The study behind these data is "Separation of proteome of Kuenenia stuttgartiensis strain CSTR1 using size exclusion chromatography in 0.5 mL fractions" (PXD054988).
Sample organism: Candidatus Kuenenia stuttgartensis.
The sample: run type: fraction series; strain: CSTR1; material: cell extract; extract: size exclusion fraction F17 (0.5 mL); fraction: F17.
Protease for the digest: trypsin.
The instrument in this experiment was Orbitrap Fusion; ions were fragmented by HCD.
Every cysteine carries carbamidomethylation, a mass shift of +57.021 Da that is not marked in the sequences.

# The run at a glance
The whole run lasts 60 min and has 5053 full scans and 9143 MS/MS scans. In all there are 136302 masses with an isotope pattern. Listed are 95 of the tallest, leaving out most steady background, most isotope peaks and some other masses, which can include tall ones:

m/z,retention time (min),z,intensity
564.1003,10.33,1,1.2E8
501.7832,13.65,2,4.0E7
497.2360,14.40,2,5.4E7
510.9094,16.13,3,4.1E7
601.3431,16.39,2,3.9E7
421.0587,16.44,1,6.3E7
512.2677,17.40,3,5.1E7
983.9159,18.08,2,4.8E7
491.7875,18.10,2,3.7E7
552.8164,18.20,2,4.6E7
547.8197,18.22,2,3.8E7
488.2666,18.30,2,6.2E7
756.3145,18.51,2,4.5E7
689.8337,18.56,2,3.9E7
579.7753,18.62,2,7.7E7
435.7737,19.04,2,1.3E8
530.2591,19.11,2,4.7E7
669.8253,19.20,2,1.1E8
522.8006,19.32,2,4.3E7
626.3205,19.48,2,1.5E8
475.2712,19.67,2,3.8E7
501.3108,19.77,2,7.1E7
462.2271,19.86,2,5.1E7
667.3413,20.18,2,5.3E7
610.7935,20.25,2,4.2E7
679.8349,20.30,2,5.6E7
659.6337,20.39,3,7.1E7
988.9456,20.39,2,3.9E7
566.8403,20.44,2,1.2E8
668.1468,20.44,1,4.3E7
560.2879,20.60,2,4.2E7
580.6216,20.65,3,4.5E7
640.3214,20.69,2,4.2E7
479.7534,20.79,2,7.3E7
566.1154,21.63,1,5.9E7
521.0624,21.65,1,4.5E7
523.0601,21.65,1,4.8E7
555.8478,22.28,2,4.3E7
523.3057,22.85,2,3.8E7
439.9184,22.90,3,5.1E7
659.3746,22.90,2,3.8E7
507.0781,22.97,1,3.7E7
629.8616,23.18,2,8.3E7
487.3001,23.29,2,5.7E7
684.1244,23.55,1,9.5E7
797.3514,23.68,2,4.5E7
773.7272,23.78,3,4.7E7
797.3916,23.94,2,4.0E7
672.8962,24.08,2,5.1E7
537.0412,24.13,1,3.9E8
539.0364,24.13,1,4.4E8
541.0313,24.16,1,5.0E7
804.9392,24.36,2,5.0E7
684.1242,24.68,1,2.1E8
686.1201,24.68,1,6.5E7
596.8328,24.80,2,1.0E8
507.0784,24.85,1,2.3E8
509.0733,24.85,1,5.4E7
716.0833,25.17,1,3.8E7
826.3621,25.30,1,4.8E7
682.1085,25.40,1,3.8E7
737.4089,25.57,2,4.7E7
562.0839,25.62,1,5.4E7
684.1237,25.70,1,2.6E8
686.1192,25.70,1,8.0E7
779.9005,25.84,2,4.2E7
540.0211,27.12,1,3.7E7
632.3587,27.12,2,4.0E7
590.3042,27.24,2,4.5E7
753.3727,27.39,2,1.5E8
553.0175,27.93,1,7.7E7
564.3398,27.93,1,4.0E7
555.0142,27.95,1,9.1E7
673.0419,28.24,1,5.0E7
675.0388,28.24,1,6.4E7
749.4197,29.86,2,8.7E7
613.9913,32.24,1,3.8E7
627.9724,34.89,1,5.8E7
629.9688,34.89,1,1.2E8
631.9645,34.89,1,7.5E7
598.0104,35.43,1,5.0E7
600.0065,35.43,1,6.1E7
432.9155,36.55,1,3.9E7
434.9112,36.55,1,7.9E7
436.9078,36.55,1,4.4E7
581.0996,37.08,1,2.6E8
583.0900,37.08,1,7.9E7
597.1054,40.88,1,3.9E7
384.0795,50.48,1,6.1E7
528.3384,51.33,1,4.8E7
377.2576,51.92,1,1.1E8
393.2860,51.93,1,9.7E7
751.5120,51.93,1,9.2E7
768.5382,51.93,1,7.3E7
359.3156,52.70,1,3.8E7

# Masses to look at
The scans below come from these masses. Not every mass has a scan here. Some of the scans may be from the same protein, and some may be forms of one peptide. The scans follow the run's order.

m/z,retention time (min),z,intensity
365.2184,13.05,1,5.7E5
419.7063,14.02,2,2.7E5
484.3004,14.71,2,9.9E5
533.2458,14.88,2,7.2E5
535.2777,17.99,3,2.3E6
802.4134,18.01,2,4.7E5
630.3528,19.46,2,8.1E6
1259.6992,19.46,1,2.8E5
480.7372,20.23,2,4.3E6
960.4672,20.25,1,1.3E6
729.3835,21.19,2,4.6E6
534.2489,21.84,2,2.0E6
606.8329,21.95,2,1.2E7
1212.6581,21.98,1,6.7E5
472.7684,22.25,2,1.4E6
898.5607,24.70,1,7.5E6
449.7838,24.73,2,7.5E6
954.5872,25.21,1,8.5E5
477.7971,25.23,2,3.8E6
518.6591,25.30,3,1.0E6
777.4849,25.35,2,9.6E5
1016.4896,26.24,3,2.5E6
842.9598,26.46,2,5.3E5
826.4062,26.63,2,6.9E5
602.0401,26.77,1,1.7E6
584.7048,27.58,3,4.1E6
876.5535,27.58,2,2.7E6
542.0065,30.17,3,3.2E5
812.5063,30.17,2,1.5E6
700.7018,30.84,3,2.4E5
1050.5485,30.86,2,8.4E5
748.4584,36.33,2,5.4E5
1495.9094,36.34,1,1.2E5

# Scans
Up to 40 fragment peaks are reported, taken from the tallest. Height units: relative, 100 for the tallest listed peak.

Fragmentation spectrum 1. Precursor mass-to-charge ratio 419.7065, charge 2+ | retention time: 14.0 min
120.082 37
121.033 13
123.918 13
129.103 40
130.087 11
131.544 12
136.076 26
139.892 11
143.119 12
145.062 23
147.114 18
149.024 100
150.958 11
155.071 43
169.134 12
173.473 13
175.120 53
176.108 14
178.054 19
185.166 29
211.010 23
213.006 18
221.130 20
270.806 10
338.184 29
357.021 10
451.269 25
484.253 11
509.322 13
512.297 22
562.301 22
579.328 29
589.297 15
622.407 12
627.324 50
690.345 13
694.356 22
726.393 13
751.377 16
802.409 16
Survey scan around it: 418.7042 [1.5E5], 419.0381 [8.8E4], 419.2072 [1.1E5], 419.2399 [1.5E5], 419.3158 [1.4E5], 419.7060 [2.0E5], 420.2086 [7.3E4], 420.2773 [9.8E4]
Candidates, best first:
* SGDQLYR: confident, 99%
From: Glucose-1-phosphate adenylyltransferase (glgC, Q1PUT0, Kuenenia stuttgartiensis)
Annotated peaks: immonium Y at 136.076, b2+ at 145.062, y1+ at 175.120, y2+ at 338.184, y3+ at 451.269, y4-NH3+ at 562.301, y4+ at 579.328, y5+ at 694.356, y6+ at 751.377

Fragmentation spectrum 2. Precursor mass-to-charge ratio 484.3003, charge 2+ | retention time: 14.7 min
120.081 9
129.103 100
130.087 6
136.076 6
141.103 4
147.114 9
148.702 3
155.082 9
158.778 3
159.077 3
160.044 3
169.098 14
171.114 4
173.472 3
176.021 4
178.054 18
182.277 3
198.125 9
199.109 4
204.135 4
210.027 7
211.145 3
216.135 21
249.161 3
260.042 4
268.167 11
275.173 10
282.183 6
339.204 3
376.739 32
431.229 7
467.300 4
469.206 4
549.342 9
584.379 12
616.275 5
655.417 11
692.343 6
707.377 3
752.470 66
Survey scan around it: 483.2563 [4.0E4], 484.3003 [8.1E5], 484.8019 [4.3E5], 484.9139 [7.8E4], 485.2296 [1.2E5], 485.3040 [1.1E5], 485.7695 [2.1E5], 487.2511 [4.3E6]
Candidates, best first:
* SKPAVPLAGK: confident, 99%
From: Glucose-1-phosphate adenylyltransferase (glgC, Q1PUT0, Kuenenia stuttgartiensis)
Annotated peaks: y1-H2O+ at 129.103, y1-NH3+ at 130.087, int PA-CO at 141.103, y1+ at 147.114, int PA at 169.098, int AV at 171.114, b2-H2O+ at 198.125, b2-NH3+ at 199.109, y2+ at 204.135, int PL at 211.145, b2+ at 216.135, int PAV at 268.167, y3+ at 275.173, int PLA at 282.183, int PLAG at 339.204, y8++ at 376.739, int PAVPLA at 549.342, y6+ at 584.379, y7+ at 655.417, y8+ at 752.470

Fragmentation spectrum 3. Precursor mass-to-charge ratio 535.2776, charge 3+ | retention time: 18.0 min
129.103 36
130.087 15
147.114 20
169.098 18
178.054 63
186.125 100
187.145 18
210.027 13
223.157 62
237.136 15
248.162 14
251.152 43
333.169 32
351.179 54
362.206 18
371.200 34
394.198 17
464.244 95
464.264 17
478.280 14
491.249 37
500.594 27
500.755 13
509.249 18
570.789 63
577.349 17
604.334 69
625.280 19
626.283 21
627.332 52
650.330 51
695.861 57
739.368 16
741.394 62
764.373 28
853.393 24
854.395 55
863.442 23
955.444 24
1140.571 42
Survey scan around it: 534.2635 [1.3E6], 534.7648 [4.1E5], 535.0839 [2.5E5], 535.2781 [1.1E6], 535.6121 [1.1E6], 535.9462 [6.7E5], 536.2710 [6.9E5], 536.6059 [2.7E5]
Candidates, best first:
* NVHIGENVHIENTK: confident, 99%
From: Glucose-1-phosphate adenylyltransferase (glgC, Q1PUT0, Kuenenia stuttgartiensis)
Annotated peaks: y1-H2O+ at 129.103, y1-NH3+ at 130.087, y1+ at 147.114, a2+ at 186.125, int HI-CO at 223.157, int VH at 237.136, y2+ at 248.162, int HI at 251.152, b3-H2O+ at 333.169, b3+ at 351.179, y3+ at 362.206, y6++ at 371.200, y12+++ at 464.244, b4+ at 464.264, y4+ at 491.249, b9++ at 500.755, y10++ at 570.789, y5+ at 604.334, y11++ at 627.332, b6+ at 650.330, y12++ at 695.861, y6+ at 741.394, b7+ at 764.373, b8+ at 863.442, y10+ at 1140.571

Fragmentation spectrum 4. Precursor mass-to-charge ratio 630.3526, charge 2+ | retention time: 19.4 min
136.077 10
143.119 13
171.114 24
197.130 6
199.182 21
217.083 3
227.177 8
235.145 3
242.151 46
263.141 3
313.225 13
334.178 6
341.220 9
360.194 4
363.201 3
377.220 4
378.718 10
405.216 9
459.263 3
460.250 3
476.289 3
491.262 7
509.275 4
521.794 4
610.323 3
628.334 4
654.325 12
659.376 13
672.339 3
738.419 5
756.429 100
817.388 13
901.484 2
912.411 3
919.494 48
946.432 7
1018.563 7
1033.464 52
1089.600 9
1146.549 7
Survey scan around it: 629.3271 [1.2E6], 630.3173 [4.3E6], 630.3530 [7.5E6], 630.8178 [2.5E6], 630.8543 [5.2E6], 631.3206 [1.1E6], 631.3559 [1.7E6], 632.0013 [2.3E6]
Candidates, best first:
* VAAVYPPNSITK: fairly confident, 90%
From: 3-oxoacyl-(Acyl-carrier-protein) synthase, KASII (fabF_4, A0A2C9CK76, Kuenenia stuttgartiensis)
Annotated peaks: immonium Y at 136.077, a2+ at 143.119, b2+ at 171.114, int VY-CO at 235.145, b3+ at 242.151, int VY at 263.141, a4+ at 313.225, int AVY at 334.178, b4+ at 341.220, int VYP at 360.194, y7++ at 378.718, int AAVY at 405.216, y8++ at 460.250, int PPNSI at 509.275, int PPNSIT at 610.323, y6+ at 659.376, y7-H2O+ at 738.419, y7+ at 756.429, y8-H2O+ at 901.484, y8+ at 919.494, y9+ at 1018.563, y10+ at 1089.600
Probable co-eluting peptide: ILSEYYQSTR (2+, m/z 630.32): b2+ at 227.177, y3+ at 363.201, y4+ at 491.262, y5+ at 654.325, y6+ at 817.388, y7+ at 946.432, y8+ at 1033.464, y9+ at 1146.549

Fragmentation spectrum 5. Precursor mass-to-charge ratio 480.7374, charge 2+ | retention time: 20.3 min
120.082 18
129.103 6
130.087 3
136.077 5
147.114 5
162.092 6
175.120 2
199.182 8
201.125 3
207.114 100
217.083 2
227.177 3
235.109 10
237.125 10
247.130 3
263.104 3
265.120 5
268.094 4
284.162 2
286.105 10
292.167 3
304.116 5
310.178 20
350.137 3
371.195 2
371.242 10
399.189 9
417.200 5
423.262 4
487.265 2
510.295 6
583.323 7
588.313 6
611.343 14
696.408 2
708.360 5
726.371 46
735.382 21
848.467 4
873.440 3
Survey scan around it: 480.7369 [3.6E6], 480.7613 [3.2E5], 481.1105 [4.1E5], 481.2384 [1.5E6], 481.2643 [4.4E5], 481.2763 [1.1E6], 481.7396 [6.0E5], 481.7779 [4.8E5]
Candidates, best first:
* SFDTSLYK: confident, 99%
From: 3-oxoacyl-(Acyl-carrier-protein) synthase, KASII (fabF_4, A0A2C9CK76, Kuenenia stuttgartiensis)
Annotated peaks: immonium F at 120.082, y1-H2O+ at 129.103, y1-NH3+ at 130.087, immonium Y at 136.077, y1+ at 147.114, int SL at 201.125, a2+ at 207.114, int DT at 217.083, b2+ at 235.109, int FD at 263.104, int DTS-H2O at 286.105, y2-H2O+ at 292.167, int DTS at 304.116, y2+ at 310.178, b3+ at 350.137, int DTSL at 417.200, y3+ at 423.262, y4+ at 510.295, y5+ at 611.343, y6-H2O+ at 708.360, y6+ at 726.371, y7+ at 873.440

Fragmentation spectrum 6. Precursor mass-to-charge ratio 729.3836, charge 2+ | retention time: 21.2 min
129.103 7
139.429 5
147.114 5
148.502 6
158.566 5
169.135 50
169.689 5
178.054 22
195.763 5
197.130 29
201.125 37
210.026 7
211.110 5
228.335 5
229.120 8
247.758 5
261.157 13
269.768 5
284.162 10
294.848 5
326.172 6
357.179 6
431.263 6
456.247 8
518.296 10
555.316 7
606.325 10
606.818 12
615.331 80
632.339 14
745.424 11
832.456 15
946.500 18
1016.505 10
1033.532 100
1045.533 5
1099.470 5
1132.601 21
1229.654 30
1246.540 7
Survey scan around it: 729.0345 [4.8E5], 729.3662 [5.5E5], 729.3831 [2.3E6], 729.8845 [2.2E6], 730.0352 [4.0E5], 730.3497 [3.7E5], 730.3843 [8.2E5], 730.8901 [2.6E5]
Candidates, best first:
* DIPVSNSLNSGINK: confident, 99%
From: Glucose-1-phosphate adenylyltransferase (glgC, Q1PUT0, Kuenenia stuttgartiensis)
Annotated peaks: y1-H2O+ at 129.103, y1+ at 147.114, int PV-CO at 169.135, int PV at 197.130, a2+ at 201.125, b2-H2O+ at 211.110, b2+ at 229.120, y2+ at 261.157, int PVS at 284.162, b3+ at 326.172, y4+ at 431.263, y5+ at 518.296, y12-H2O++ at 606.325, y12-NH3++ at 606.818, y12++ at 615.331, y6+ at 632.339, y7+ at 745.424, y8+ at 832.456, y9+ at 946.500, y10-NH3+ at 1016.505, y10+ at 1033.532, y11+ at 1132.601, y12+ at 1229.654

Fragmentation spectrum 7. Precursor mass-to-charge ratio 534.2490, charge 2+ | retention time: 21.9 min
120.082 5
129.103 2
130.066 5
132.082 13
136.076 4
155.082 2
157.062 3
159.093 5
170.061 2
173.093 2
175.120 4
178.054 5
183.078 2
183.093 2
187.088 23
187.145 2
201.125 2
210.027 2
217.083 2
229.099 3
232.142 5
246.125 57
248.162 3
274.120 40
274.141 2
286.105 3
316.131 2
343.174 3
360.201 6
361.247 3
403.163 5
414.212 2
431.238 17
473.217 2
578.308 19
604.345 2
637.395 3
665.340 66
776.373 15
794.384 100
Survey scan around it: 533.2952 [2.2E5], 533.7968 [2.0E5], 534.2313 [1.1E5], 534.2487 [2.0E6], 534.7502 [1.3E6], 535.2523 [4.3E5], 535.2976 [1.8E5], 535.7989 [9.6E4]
Candidates, best first:
* SWESFAQGR: confident, 99%
From: 3-oxoacyl-(Acyl-carrier-protein) synthase, KASII (fabF_4, A0A2C9CK76, Kuenenia stuttgartiensis)
Annotated peaks: immonium F at 120.082, immonium W at 159.093, y1+ at 175.120, int ES at 217.083, y2+ at 232.142, a2+ at 246.125, b2+ at 274.120, int WE at 316.131, y3-NH3+ at 343.174, y3+ at 360.201, b3+ at 403.163, y4-NH3+ at 414.212, y4+ at 431.238, y5+ at 578.308, y6+ at 665.340, y7-H2O+ at 776.373, y7+ at 794.384

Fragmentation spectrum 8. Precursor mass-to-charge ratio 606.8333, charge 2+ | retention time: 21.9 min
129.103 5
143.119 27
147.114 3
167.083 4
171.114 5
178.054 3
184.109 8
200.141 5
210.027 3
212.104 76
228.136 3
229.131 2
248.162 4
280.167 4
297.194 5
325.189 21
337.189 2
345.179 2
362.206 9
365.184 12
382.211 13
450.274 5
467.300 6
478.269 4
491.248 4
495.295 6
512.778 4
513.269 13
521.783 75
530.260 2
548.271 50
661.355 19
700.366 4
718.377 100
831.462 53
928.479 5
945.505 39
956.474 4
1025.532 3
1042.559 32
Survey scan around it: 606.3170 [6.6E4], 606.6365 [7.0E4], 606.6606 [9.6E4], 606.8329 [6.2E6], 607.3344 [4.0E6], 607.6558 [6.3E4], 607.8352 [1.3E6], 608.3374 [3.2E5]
Candidates, best first:
* GIPNIGIGENTK: confident, 99%
From: Glucose-1-phosphate adenylyltransferase (glgC, Q1PUT0, Kuenenia stuttgartiensis)
Annotated peaks: y1-H2O+ at 129.103, a2+ at 143.119, y1+ at 147.114, b2+ at 171.114, int PN-CO at 184.109, int NI-CO at 200.141, int PN at 212.104, int NI at 228.136, y2+ at 248.162, int IPN at 325.189, y3-NH3+ at 345.179, y3+ at 362.206, b4-NH3+ at 365.184, b4+ at 382.211, a5+ at 467.300, b5-NH3+ at 478.269, y4+ at 491.248, b5+ at 495.295, y10-H2O++ at 512.778, y10-NH3++ at 513.269, y10++ at 521.783, y5-H2O+ at 530.260, y5+ at 548.271, y6+ at 661.355, y7-H2O+ at 700.366, y7+ at 718.377, y8+ at 831.462, y9-NH3+ at 928.479, y9+ at 945.505, y10-NH3+ at 1025.532, y10+ at 1042.559

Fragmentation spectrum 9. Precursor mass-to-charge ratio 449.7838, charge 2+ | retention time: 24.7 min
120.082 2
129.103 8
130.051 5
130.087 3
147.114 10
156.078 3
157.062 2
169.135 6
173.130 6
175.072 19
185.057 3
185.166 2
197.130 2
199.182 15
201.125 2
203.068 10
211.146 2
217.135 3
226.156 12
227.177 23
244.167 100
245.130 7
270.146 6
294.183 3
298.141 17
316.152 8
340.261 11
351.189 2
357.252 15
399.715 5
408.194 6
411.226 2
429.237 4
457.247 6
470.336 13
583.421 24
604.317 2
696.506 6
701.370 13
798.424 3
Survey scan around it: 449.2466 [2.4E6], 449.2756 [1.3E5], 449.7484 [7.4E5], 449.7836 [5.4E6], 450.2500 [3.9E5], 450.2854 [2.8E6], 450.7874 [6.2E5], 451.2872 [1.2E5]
Candidates, best first:
* DSIIIIPK: confident, 99%
From: Glucose-1-phosphate adenylyltransferase (glgC, Q1PUT0, Kuenenia stuttgartiensis)
Annotated peaks: y1-H2O+ at 129.103, y1-NH3+ at 130.087, y1+ at 147.114, int SI-CO at 173.130, a2+ at 175.072, b2-H2O+ at 185.057, int II-CO at 199.182, int SI at 201.125, b2+ at 203.068, int IP at 211.146, y2-H2O+ at 226.156, int II at 227.177, y2+ at 244.167, b3-H2O+ at 298.141, b3+ at 316.152, int III at 340.261, y3+ at 357.252, b4-H2O+ at 411.226, b4+ at 429.237, y4+ at 470.336, y5+ at 583.421, y6+ at 696.506
Probable co-eluting peptide: VPPFYFK (2+, m/z 449.25): b2+ at 197.130, b3+ at 294.183, y3+ at 457.247, b5+ at 604.317, y5+ at 701.370, y6+ at 798.424

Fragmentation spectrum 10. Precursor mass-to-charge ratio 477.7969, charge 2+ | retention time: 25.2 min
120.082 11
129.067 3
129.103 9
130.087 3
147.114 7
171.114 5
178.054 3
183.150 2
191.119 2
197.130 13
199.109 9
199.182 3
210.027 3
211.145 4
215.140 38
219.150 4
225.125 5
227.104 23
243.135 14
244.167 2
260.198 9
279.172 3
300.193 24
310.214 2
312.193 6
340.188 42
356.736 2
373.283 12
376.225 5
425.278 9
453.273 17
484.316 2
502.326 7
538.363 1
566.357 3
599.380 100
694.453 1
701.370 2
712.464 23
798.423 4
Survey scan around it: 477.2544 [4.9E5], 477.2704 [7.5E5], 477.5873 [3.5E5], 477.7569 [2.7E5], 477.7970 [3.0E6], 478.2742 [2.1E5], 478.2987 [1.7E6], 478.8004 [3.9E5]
Candidates, best first:
* EIIPEIIK: confident, 99%
From: Glucose-1-phosphate adenylyltransferase (glgC, Q1PUT0, Kuenenia stuttgartiensis)
Annotated peaks: y1-H2O+ at 129.103, y1-NH3+ at 130.087, y1+ at 147.114, int IP-CO at 183.150, int PE-CO at 199.109, int IP at 211.145, a2+ at 215.140, b2-H2O+ at 225.125, int PE at 227.104, b2+ at 243.135, y2+ at 260.198, y5++ at 300.193, int IPE at 340.188, y6++ at 356.736, y3+ at 373.283, a4+ at 425.278, b4+ at 453.273, y4-H2O+ at 484.316, y4+ at 502.326, y5+ at 599.380, y6-H2O+ at 694.453, y6+ at 712.464

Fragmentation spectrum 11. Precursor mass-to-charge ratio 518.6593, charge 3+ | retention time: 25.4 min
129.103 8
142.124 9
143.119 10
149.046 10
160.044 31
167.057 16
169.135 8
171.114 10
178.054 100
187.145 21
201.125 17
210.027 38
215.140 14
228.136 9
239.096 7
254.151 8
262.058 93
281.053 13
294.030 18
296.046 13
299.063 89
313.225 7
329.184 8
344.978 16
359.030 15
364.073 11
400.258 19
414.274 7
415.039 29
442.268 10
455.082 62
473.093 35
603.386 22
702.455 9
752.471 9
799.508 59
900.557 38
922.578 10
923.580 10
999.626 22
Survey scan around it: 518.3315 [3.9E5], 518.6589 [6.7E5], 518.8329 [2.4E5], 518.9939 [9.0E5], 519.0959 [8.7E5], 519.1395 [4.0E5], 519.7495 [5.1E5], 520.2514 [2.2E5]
Candidates, best first:
* ITGLGLVTPVGTGLKK: fairly confident, 90%
From: 3-oxoacyl-(Acyl-carrier-protein) synthase, KASII (fabF_4, A0A2C9CK76, Kuenenia stuttgartiensis)
Annotated peaks: y1-H2O+ at 129.103, a2+ at 187.145, b2+ at 215.140, int GLG at 228.136, b3-H2O+ at 254.151, int TGLG at 329.184, y8++ at 400.258, a5+ at 414.274, b5+ at 442.268, y6+ at 603.386, y7+ at 702.455, y8+ at 799.508, y9+ at 900.557, y10+ at 999.626

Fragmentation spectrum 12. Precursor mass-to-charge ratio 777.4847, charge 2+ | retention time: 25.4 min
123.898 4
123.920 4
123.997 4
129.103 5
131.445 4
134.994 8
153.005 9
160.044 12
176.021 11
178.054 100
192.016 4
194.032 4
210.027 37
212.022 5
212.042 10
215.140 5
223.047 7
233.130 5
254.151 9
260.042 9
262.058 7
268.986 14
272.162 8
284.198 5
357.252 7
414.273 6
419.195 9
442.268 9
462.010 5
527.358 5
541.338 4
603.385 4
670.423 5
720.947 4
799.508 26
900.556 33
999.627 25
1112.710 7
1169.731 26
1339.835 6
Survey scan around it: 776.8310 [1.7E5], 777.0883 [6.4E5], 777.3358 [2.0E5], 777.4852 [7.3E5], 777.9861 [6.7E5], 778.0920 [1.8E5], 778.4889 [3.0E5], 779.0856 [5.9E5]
The same neutral mass as scan 11, in a different charge state and at about the same time. Shared peaks include that scan's b2+, b5+, y6+, y8+, y9+ and y10+.
Candidates, best first:
* ITGLGLVTPVGTGLKK: confident, 99%
From: 3-oxoacyl-(Acyl-carrier-protein) synthase, KASII (fabF_4, A0A2C9CK76, Kuenenia stuttgartiensis)
Annotated peaks: y1-H2O+ at 129.103, b2+ at 215.140, b3-H2O+ at 254.151, b3+ at 272.162, int LGL at 284.198, a5+ at 414.273, b5+ at 442.268, y6+ at 603.385, y14++ at 670.423, y15++ at 720.947, y8+ at 799.508, y9+ at 900.556, y10+ at 999.627, y11+ at 1112.710, y12+ at 1169.731, y14+ at 1339.835

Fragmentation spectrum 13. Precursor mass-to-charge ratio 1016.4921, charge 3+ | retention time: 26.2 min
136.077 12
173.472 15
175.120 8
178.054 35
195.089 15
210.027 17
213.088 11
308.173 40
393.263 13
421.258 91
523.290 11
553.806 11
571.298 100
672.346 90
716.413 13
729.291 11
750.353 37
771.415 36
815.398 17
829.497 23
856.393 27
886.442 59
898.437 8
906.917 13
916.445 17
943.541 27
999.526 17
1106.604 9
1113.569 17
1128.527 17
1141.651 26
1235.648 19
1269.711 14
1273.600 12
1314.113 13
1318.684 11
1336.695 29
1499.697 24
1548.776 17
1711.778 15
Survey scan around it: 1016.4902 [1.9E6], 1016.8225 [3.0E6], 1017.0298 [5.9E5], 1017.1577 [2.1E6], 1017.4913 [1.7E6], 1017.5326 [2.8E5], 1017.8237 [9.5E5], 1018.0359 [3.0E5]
Candidates, best first:
* HGIIPPTINYETPDPECNLDVTPNNAR: confident, 99%
From: 3-oxoacyl-(Acyl-carrier-protein) synthase, KASII (fabF_4, A0A2C9CK76, Kuenenia stuttgartiensis)
Annotated peaks: immonium Y at 136.077, y1+ at 175.120, b2+ at 195.089, int PD at 213.088, b3+ at 308.173, a4+ at 393.263, b4+ at 421.258, int PPTIN at 523.290, b10++ at 553.806, y5+ at 571.298, y6+ at 672.346, b7+ at 716.413, int PECNLD at 729.291, y13++ at 750.353, y7+ at 771.415, b8+ at 829.497, y15++ at 856.393, y8+ at 886.442, y16++ at 906.917, b9+ at 943.541, y9+ at 999.526, b10+ at 1106.604, y10+ at 1113.569, b11+ at 1235.648, y11+ at 1273.600, y23++ at 1314.113, b12-H2O+ at 1318.684, b12+ at 1336.695, y13+ at 1499.697, b14+ at 1548.776, y15+ at 1711.778

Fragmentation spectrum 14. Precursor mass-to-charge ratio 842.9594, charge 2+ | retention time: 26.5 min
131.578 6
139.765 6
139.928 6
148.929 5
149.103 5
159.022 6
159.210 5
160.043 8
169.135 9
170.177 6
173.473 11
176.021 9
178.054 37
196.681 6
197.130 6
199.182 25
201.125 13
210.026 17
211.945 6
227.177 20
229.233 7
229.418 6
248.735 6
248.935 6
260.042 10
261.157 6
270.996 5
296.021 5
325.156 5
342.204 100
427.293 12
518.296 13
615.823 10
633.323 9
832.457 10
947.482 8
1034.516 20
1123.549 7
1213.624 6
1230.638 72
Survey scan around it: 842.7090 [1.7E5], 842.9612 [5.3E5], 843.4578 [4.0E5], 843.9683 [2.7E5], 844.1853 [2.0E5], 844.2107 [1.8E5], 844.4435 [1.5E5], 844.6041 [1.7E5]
Candidates, best first:
* LIDIPVSNSLN[+0.9840]SGINK: tentative, 60%
* LIDIPVSN[+0.9840]SLNSGINK: doubtful, 35%
The doubt is over which residue is modified.
From: Glucose-1-phosphate adenylyltransferase (glgC, Q1PUT0, Kuenenia stuttgartiensis)
Annotated peaks (top candidate): int PV-CO at 169.135, int PV at 197.130, a2+ at 199.182, int SL at 201.125, b2+ at 227.177, y2+ at 261.157, b3+ at 342.204, y5+ at 518.296, y12++ at 615.823, y6+ at 633.323, y9+ at 947.482, y10+ at 1034.516, y12+ at 1230.638

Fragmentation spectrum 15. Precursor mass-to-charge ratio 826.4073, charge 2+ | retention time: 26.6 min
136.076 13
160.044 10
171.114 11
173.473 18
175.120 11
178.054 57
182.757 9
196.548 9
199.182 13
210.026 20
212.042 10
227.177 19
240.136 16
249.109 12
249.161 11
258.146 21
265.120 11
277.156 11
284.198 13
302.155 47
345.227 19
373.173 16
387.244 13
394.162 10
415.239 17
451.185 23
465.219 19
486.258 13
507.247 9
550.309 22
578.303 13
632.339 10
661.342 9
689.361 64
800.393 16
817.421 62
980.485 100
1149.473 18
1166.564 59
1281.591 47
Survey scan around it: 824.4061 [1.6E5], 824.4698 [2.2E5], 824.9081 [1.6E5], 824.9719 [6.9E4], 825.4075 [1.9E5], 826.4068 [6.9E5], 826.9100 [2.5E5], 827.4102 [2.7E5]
Candidates, best first:
* IGSLDWYQGTADAVR: confident, 99%
From: Glucose-1-phosphate adenylyltransferase (glgC, Q1PUT0, Kuenenia stuttgartiensis)
Annotated peaks: immonium Y at 136.076, b2+ at 171.114, y1+ at 175.120, b3-H2O+ at 240.136, b3+ at 258.146, y3+ at 345.227, int GSLD at 373.173, b5+ at 486.258, y6+ at 632.339, y7+ at 689.361, y8-NH3+ at 800.393, y8+ at 817.421, y9+ at 980.485, y10+ at 1166.564, y11+ at 1281.591

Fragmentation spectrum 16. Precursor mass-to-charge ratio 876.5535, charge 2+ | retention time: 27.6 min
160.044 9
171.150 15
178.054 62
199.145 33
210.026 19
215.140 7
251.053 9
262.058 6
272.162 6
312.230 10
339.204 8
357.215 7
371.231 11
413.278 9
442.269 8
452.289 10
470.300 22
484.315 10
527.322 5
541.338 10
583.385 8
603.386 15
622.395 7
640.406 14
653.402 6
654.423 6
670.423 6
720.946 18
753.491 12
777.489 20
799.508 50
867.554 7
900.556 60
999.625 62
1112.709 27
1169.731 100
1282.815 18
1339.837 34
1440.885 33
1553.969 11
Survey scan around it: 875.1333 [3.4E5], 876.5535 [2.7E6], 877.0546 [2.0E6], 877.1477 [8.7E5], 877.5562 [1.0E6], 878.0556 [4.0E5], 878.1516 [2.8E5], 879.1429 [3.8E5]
Compared with scan 11, this peptide measures about 198.14 Da heavier. The peaks in common include scan 11's y6+, y8+, y9+ and y10+. Moved by the same mass: that scan's b2+ to 413.278 (b4+ here), b5+ to 640.406 (b7+ here).
Candidates, best first:
* VVITGLGLVTPVGTGLKK: confident, 99%
From: 3-oxoacyl-(Acyl-carrier-protein) synthase, KASII (fabF_4, A0A2C9CK76, Kuenenia stuttgartiensis)
Annotated peaks: a2+ at 171.150, b2+ at 199.145, int IT at 215.140, int ITG at 272.162, b3+ at 312.230, int VITG at 371.231, b4+ at 413.278, y9-NH3++ at 442.269, b5-H2O+ at 452.289, b5+ at 470.300, b6+ at 583.385, y6+ at 603.386, b7-H2O+ at 622.395, b7+ at 640.406, y14++ at 670.423, y15++ at 720.946, b8+ at 753.491, y16++ at 777.489, y8+ at 799.508, precursor-H2O++ at 867.554, y9+ at 900.556, y10+ at 999.625, y11+ at 1112.709, y12+ at 1169.731, y13+ at 1282.815, y14+ at 1339.837, y15+ at 1440.885, y16+ at 1553.969

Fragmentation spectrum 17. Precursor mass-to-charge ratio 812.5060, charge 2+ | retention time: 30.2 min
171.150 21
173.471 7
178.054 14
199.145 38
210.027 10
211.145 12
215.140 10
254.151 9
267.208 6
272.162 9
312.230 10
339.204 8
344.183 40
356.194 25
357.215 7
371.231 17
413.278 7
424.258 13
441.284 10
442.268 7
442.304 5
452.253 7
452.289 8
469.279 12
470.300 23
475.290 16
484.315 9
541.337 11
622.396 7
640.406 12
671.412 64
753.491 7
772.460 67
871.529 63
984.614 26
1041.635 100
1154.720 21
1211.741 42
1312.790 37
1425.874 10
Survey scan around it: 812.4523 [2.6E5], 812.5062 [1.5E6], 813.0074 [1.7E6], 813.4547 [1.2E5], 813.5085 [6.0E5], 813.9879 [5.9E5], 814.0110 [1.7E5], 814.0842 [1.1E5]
Against scan 16, this peptide measures about 128.10 Da lighter. The peaks in common include that scan's b2+, b3+, b4+, b5+, b7+ and b8+. Shifted by that mass: that scan's y6+ to 475.290 (y5+ here), y8+ to 671.412 (y7+ here), y9+ to 772.460 (y8+ here), y10+ to 871.529 (y9+ here), y11+ to 984.614 (y10+ here).
Candidates, best first:
* VVITGLGLVTPVGTGLK: confident, 99%
From: 3-oxoacyl-(Acyl-carrier-protein) synthase, KASII (fabF_4, A0A2C9CK76, Kuenenia stuttgartiensis)
Annotated peaks: a2+ at 171.150, b2+ at 199.145, int IT at 215.140, int PVG at 254.151, int ITG at 272.162, b3+ at 312.230, int VITG at 371.231, b4+ at 413.278, a5+ at 442.304, b5-H2O+ at 452.289, b5+ at 470.300, y5+ at 475.290, b7-H2O+ at 622.396, b7+ at 640.406, y7+ at 671.412, b8+ at 753.491, y8+ at 772.460, y9+ at 871.529, y10+ at 984.614, y11+ at 1041.635, y12+ at 1154.720, y13+ at 1211.741, y14+ at 1312.790, y15+ at 1425.874

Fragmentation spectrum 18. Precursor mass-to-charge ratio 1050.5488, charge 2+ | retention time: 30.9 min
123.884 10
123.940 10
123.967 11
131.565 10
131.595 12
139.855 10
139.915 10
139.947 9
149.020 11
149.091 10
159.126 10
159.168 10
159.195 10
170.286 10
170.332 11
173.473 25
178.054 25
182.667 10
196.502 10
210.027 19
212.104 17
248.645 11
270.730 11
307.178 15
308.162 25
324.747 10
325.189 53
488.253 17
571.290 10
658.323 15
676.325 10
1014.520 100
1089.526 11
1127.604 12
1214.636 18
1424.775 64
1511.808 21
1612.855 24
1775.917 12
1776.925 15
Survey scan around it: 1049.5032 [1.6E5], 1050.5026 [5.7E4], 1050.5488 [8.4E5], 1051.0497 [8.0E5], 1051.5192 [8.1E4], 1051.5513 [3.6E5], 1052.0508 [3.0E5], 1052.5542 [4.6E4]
Candidates, best first:
* NPIYTSPLSLPGAIINNCR: confident, 99%
From: Glucose-1-phosphate adenylyltransferase (glgC, Q1PUT0, Kuenenia stuttgartiensis)
Annotated peaks: b2+ at 212.104, b3-H2O+ at 307.178, b3-NH3+ at 308.162, b3+ at 325.189, b4+ at 488.253, b5-H2O+ at 571.290, b6-H2O+ at 658.323, y9+ at 1014.520, y10+ at 1127.604, y11+ at 1214.636, b14+ at 1424.775, y14+ at 1511.808, y15+ at 1612.855, y16+ at 1775.917, y16+ isotope at 1776.925

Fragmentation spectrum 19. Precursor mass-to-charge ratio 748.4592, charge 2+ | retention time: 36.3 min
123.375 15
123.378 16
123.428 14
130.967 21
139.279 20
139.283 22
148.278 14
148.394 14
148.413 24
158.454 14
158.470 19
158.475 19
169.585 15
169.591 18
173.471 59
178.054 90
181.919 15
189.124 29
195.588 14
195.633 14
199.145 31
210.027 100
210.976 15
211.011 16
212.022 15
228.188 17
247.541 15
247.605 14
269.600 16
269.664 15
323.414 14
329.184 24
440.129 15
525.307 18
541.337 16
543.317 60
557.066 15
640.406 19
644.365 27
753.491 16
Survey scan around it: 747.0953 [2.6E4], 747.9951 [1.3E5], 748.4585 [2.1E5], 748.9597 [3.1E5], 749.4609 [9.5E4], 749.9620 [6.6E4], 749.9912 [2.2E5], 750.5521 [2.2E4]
Against scan 17, this peptide measures about 128.09 Da lighter. Recurring here: scan 17's b2+, b7+ and b8+. Moved by the same mass: scan 17's y7+ to 543.317 (y6+ here), y8+ to 644.365 (y7+ here).
Candidates, best first:
* VVITGLGLVTPVGTGL: fairly confident, 90%
From: 3-oxoacyl-(Acyl-carrier-protein) synthase, KASII (fabF_4, A0A2C9CK76, Kuenenia stuttgartiensis)
Annotated peaks: y2+ at 189.124, b2+ at 199.145, y4-H2O+ at 329.184, y6-H2O+ at 525.307, y6+ at 543.317, b7+ at 640.406, y7+ at 644.365, b8+ at 753.491

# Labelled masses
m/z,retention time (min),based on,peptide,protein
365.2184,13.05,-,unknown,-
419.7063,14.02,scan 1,SGDQLYR,glgC
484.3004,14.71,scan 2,SKPAVPLAGK,glgC
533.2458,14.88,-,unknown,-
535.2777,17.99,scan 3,NVHIGENVHIENTK,glgC
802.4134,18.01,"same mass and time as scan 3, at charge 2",NVHIGENVHIENTK,glgC
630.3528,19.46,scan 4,VAAVYPPNSITK,"3-oxoacyl-(Acyl-carrier-protein) synthase, KASII (A0A2C9CK76)"
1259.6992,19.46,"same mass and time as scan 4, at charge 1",VAAVYPPNSITK,"3-oxoacyl-(Acyl-carrier-protein) synthase, KASII (A0A2C9CK76)"
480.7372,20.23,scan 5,SFDTSLYK,"3-oxoacyl-(Acyl-carrier-protein) synthase, KASII (A0A2C9CK76)"
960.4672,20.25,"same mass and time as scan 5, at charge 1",SFDTSLYK,"3-oxoacyl-(Acyl-carrier-protein) synthase, KASII (A0A2C9CK76)"
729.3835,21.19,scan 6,DIPVSNSLNSGINK,glgC
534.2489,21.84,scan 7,SWESFAQGR,"3-oxoacyl-(Acyl-carrier-protein) synthase, KASII (A0A2C9CK76)"
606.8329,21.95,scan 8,GIPNIGIGENTK,glgC
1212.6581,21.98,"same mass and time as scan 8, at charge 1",GIPNIGIGENTK,glgC
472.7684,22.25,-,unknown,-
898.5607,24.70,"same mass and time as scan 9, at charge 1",DSIIIIPK,glgC
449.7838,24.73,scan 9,DSIIIIPK,glgC
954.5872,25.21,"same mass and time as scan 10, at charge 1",EIIPEIIK,glgC
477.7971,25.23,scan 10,EIIPEIIK,glgC
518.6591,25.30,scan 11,ITGLGLVTPVGTGLKK,"3-oxoacyl-(Acyl-carrier-protein) synthase, KASII (A0A2C9CK76)"
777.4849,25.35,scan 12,ITGLGLVTPVGTGLKK,"3-oxoacyl-(Acyl-carrier-protein) synthase, KASII (A0A2C9CK76)"
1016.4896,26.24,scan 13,HGIIPPTINYETPDPECNLDVTPNNAR,"3-oxoacyl-(Acyl-carrier-protein) synthase, KASII (A0A2C9CK76)"
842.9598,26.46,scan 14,LIDIPVSNSLN[+0.9840]SGINK (site uncertain),glgC
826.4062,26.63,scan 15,IGSLDWYQGTADAVR,glgC
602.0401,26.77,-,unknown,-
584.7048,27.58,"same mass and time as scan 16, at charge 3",VVITGLGLVTPVGTGLKK,"3-oxoacyl-(Acyl-carrier-protein) synthase, KASII (A0A2C9CK76)"
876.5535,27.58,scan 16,VVITGLGLVTPVGTGLKK,"3-oxoacyl-(Acyl-carrier-protein) synthase, KASII (A0A2C9CK76)"
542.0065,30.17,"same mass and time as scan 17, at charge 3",VVITGLGLVTPVGTGLK,"3-oxoacyl-(Acyl-carrier-protein) synthase, KASII (A0A2C9CK76)"
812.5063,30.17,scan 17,VVITGLGLVTPVGTGLK,"3-oxoacyl-(Acyl-carrier-protein) synthase, KASII (A0A2C9CK76)"
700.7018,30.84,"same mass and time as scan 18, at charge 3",NPIYTSPLSLPGAIINNCR,glgC
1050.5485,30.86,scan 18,NPIYTSPLSLPGAIINNCR,glgC
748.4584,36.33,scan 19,VVITGLGLVTPVGTGL,"3-oxoacyl-(Acyl-carrier-protein) synthase, KASII (A0A2C9CK76)"
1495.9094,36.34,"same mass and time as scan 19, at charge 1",VVITGLGLVTPVGTGL,"3-oxoacyl-(Acyl-carrier-protein) synthase, KASII (A0A2C9CK76)"

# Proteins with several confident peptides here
- Scans 1, 2, 3, 6, 8, 9, 10, 14, 15 and 18: 10 peptides of Glucose-1-phosphate adenylyltransferase (glgC, Q1PUT0, Kuenenia stuttgartiensis). These scans cover residues 25-34, 37-52, 91-105, 123-129, 236-243, 286-304, 362-373, 382-395 and 409-416 of its 426 residues.
- Scans 4, 5, 7, 11, 12, 13, 16, 17 and 19: 8 peptides of 3-oxoacyl-(Acyl-carrier-protein) synthase, KASII (fabF_4, A0A2C9CK76, Kuenenia stuttgartiensis). These scans cover residues 4-30, 38-45, 131-142 and 350-376 of its 403 residues.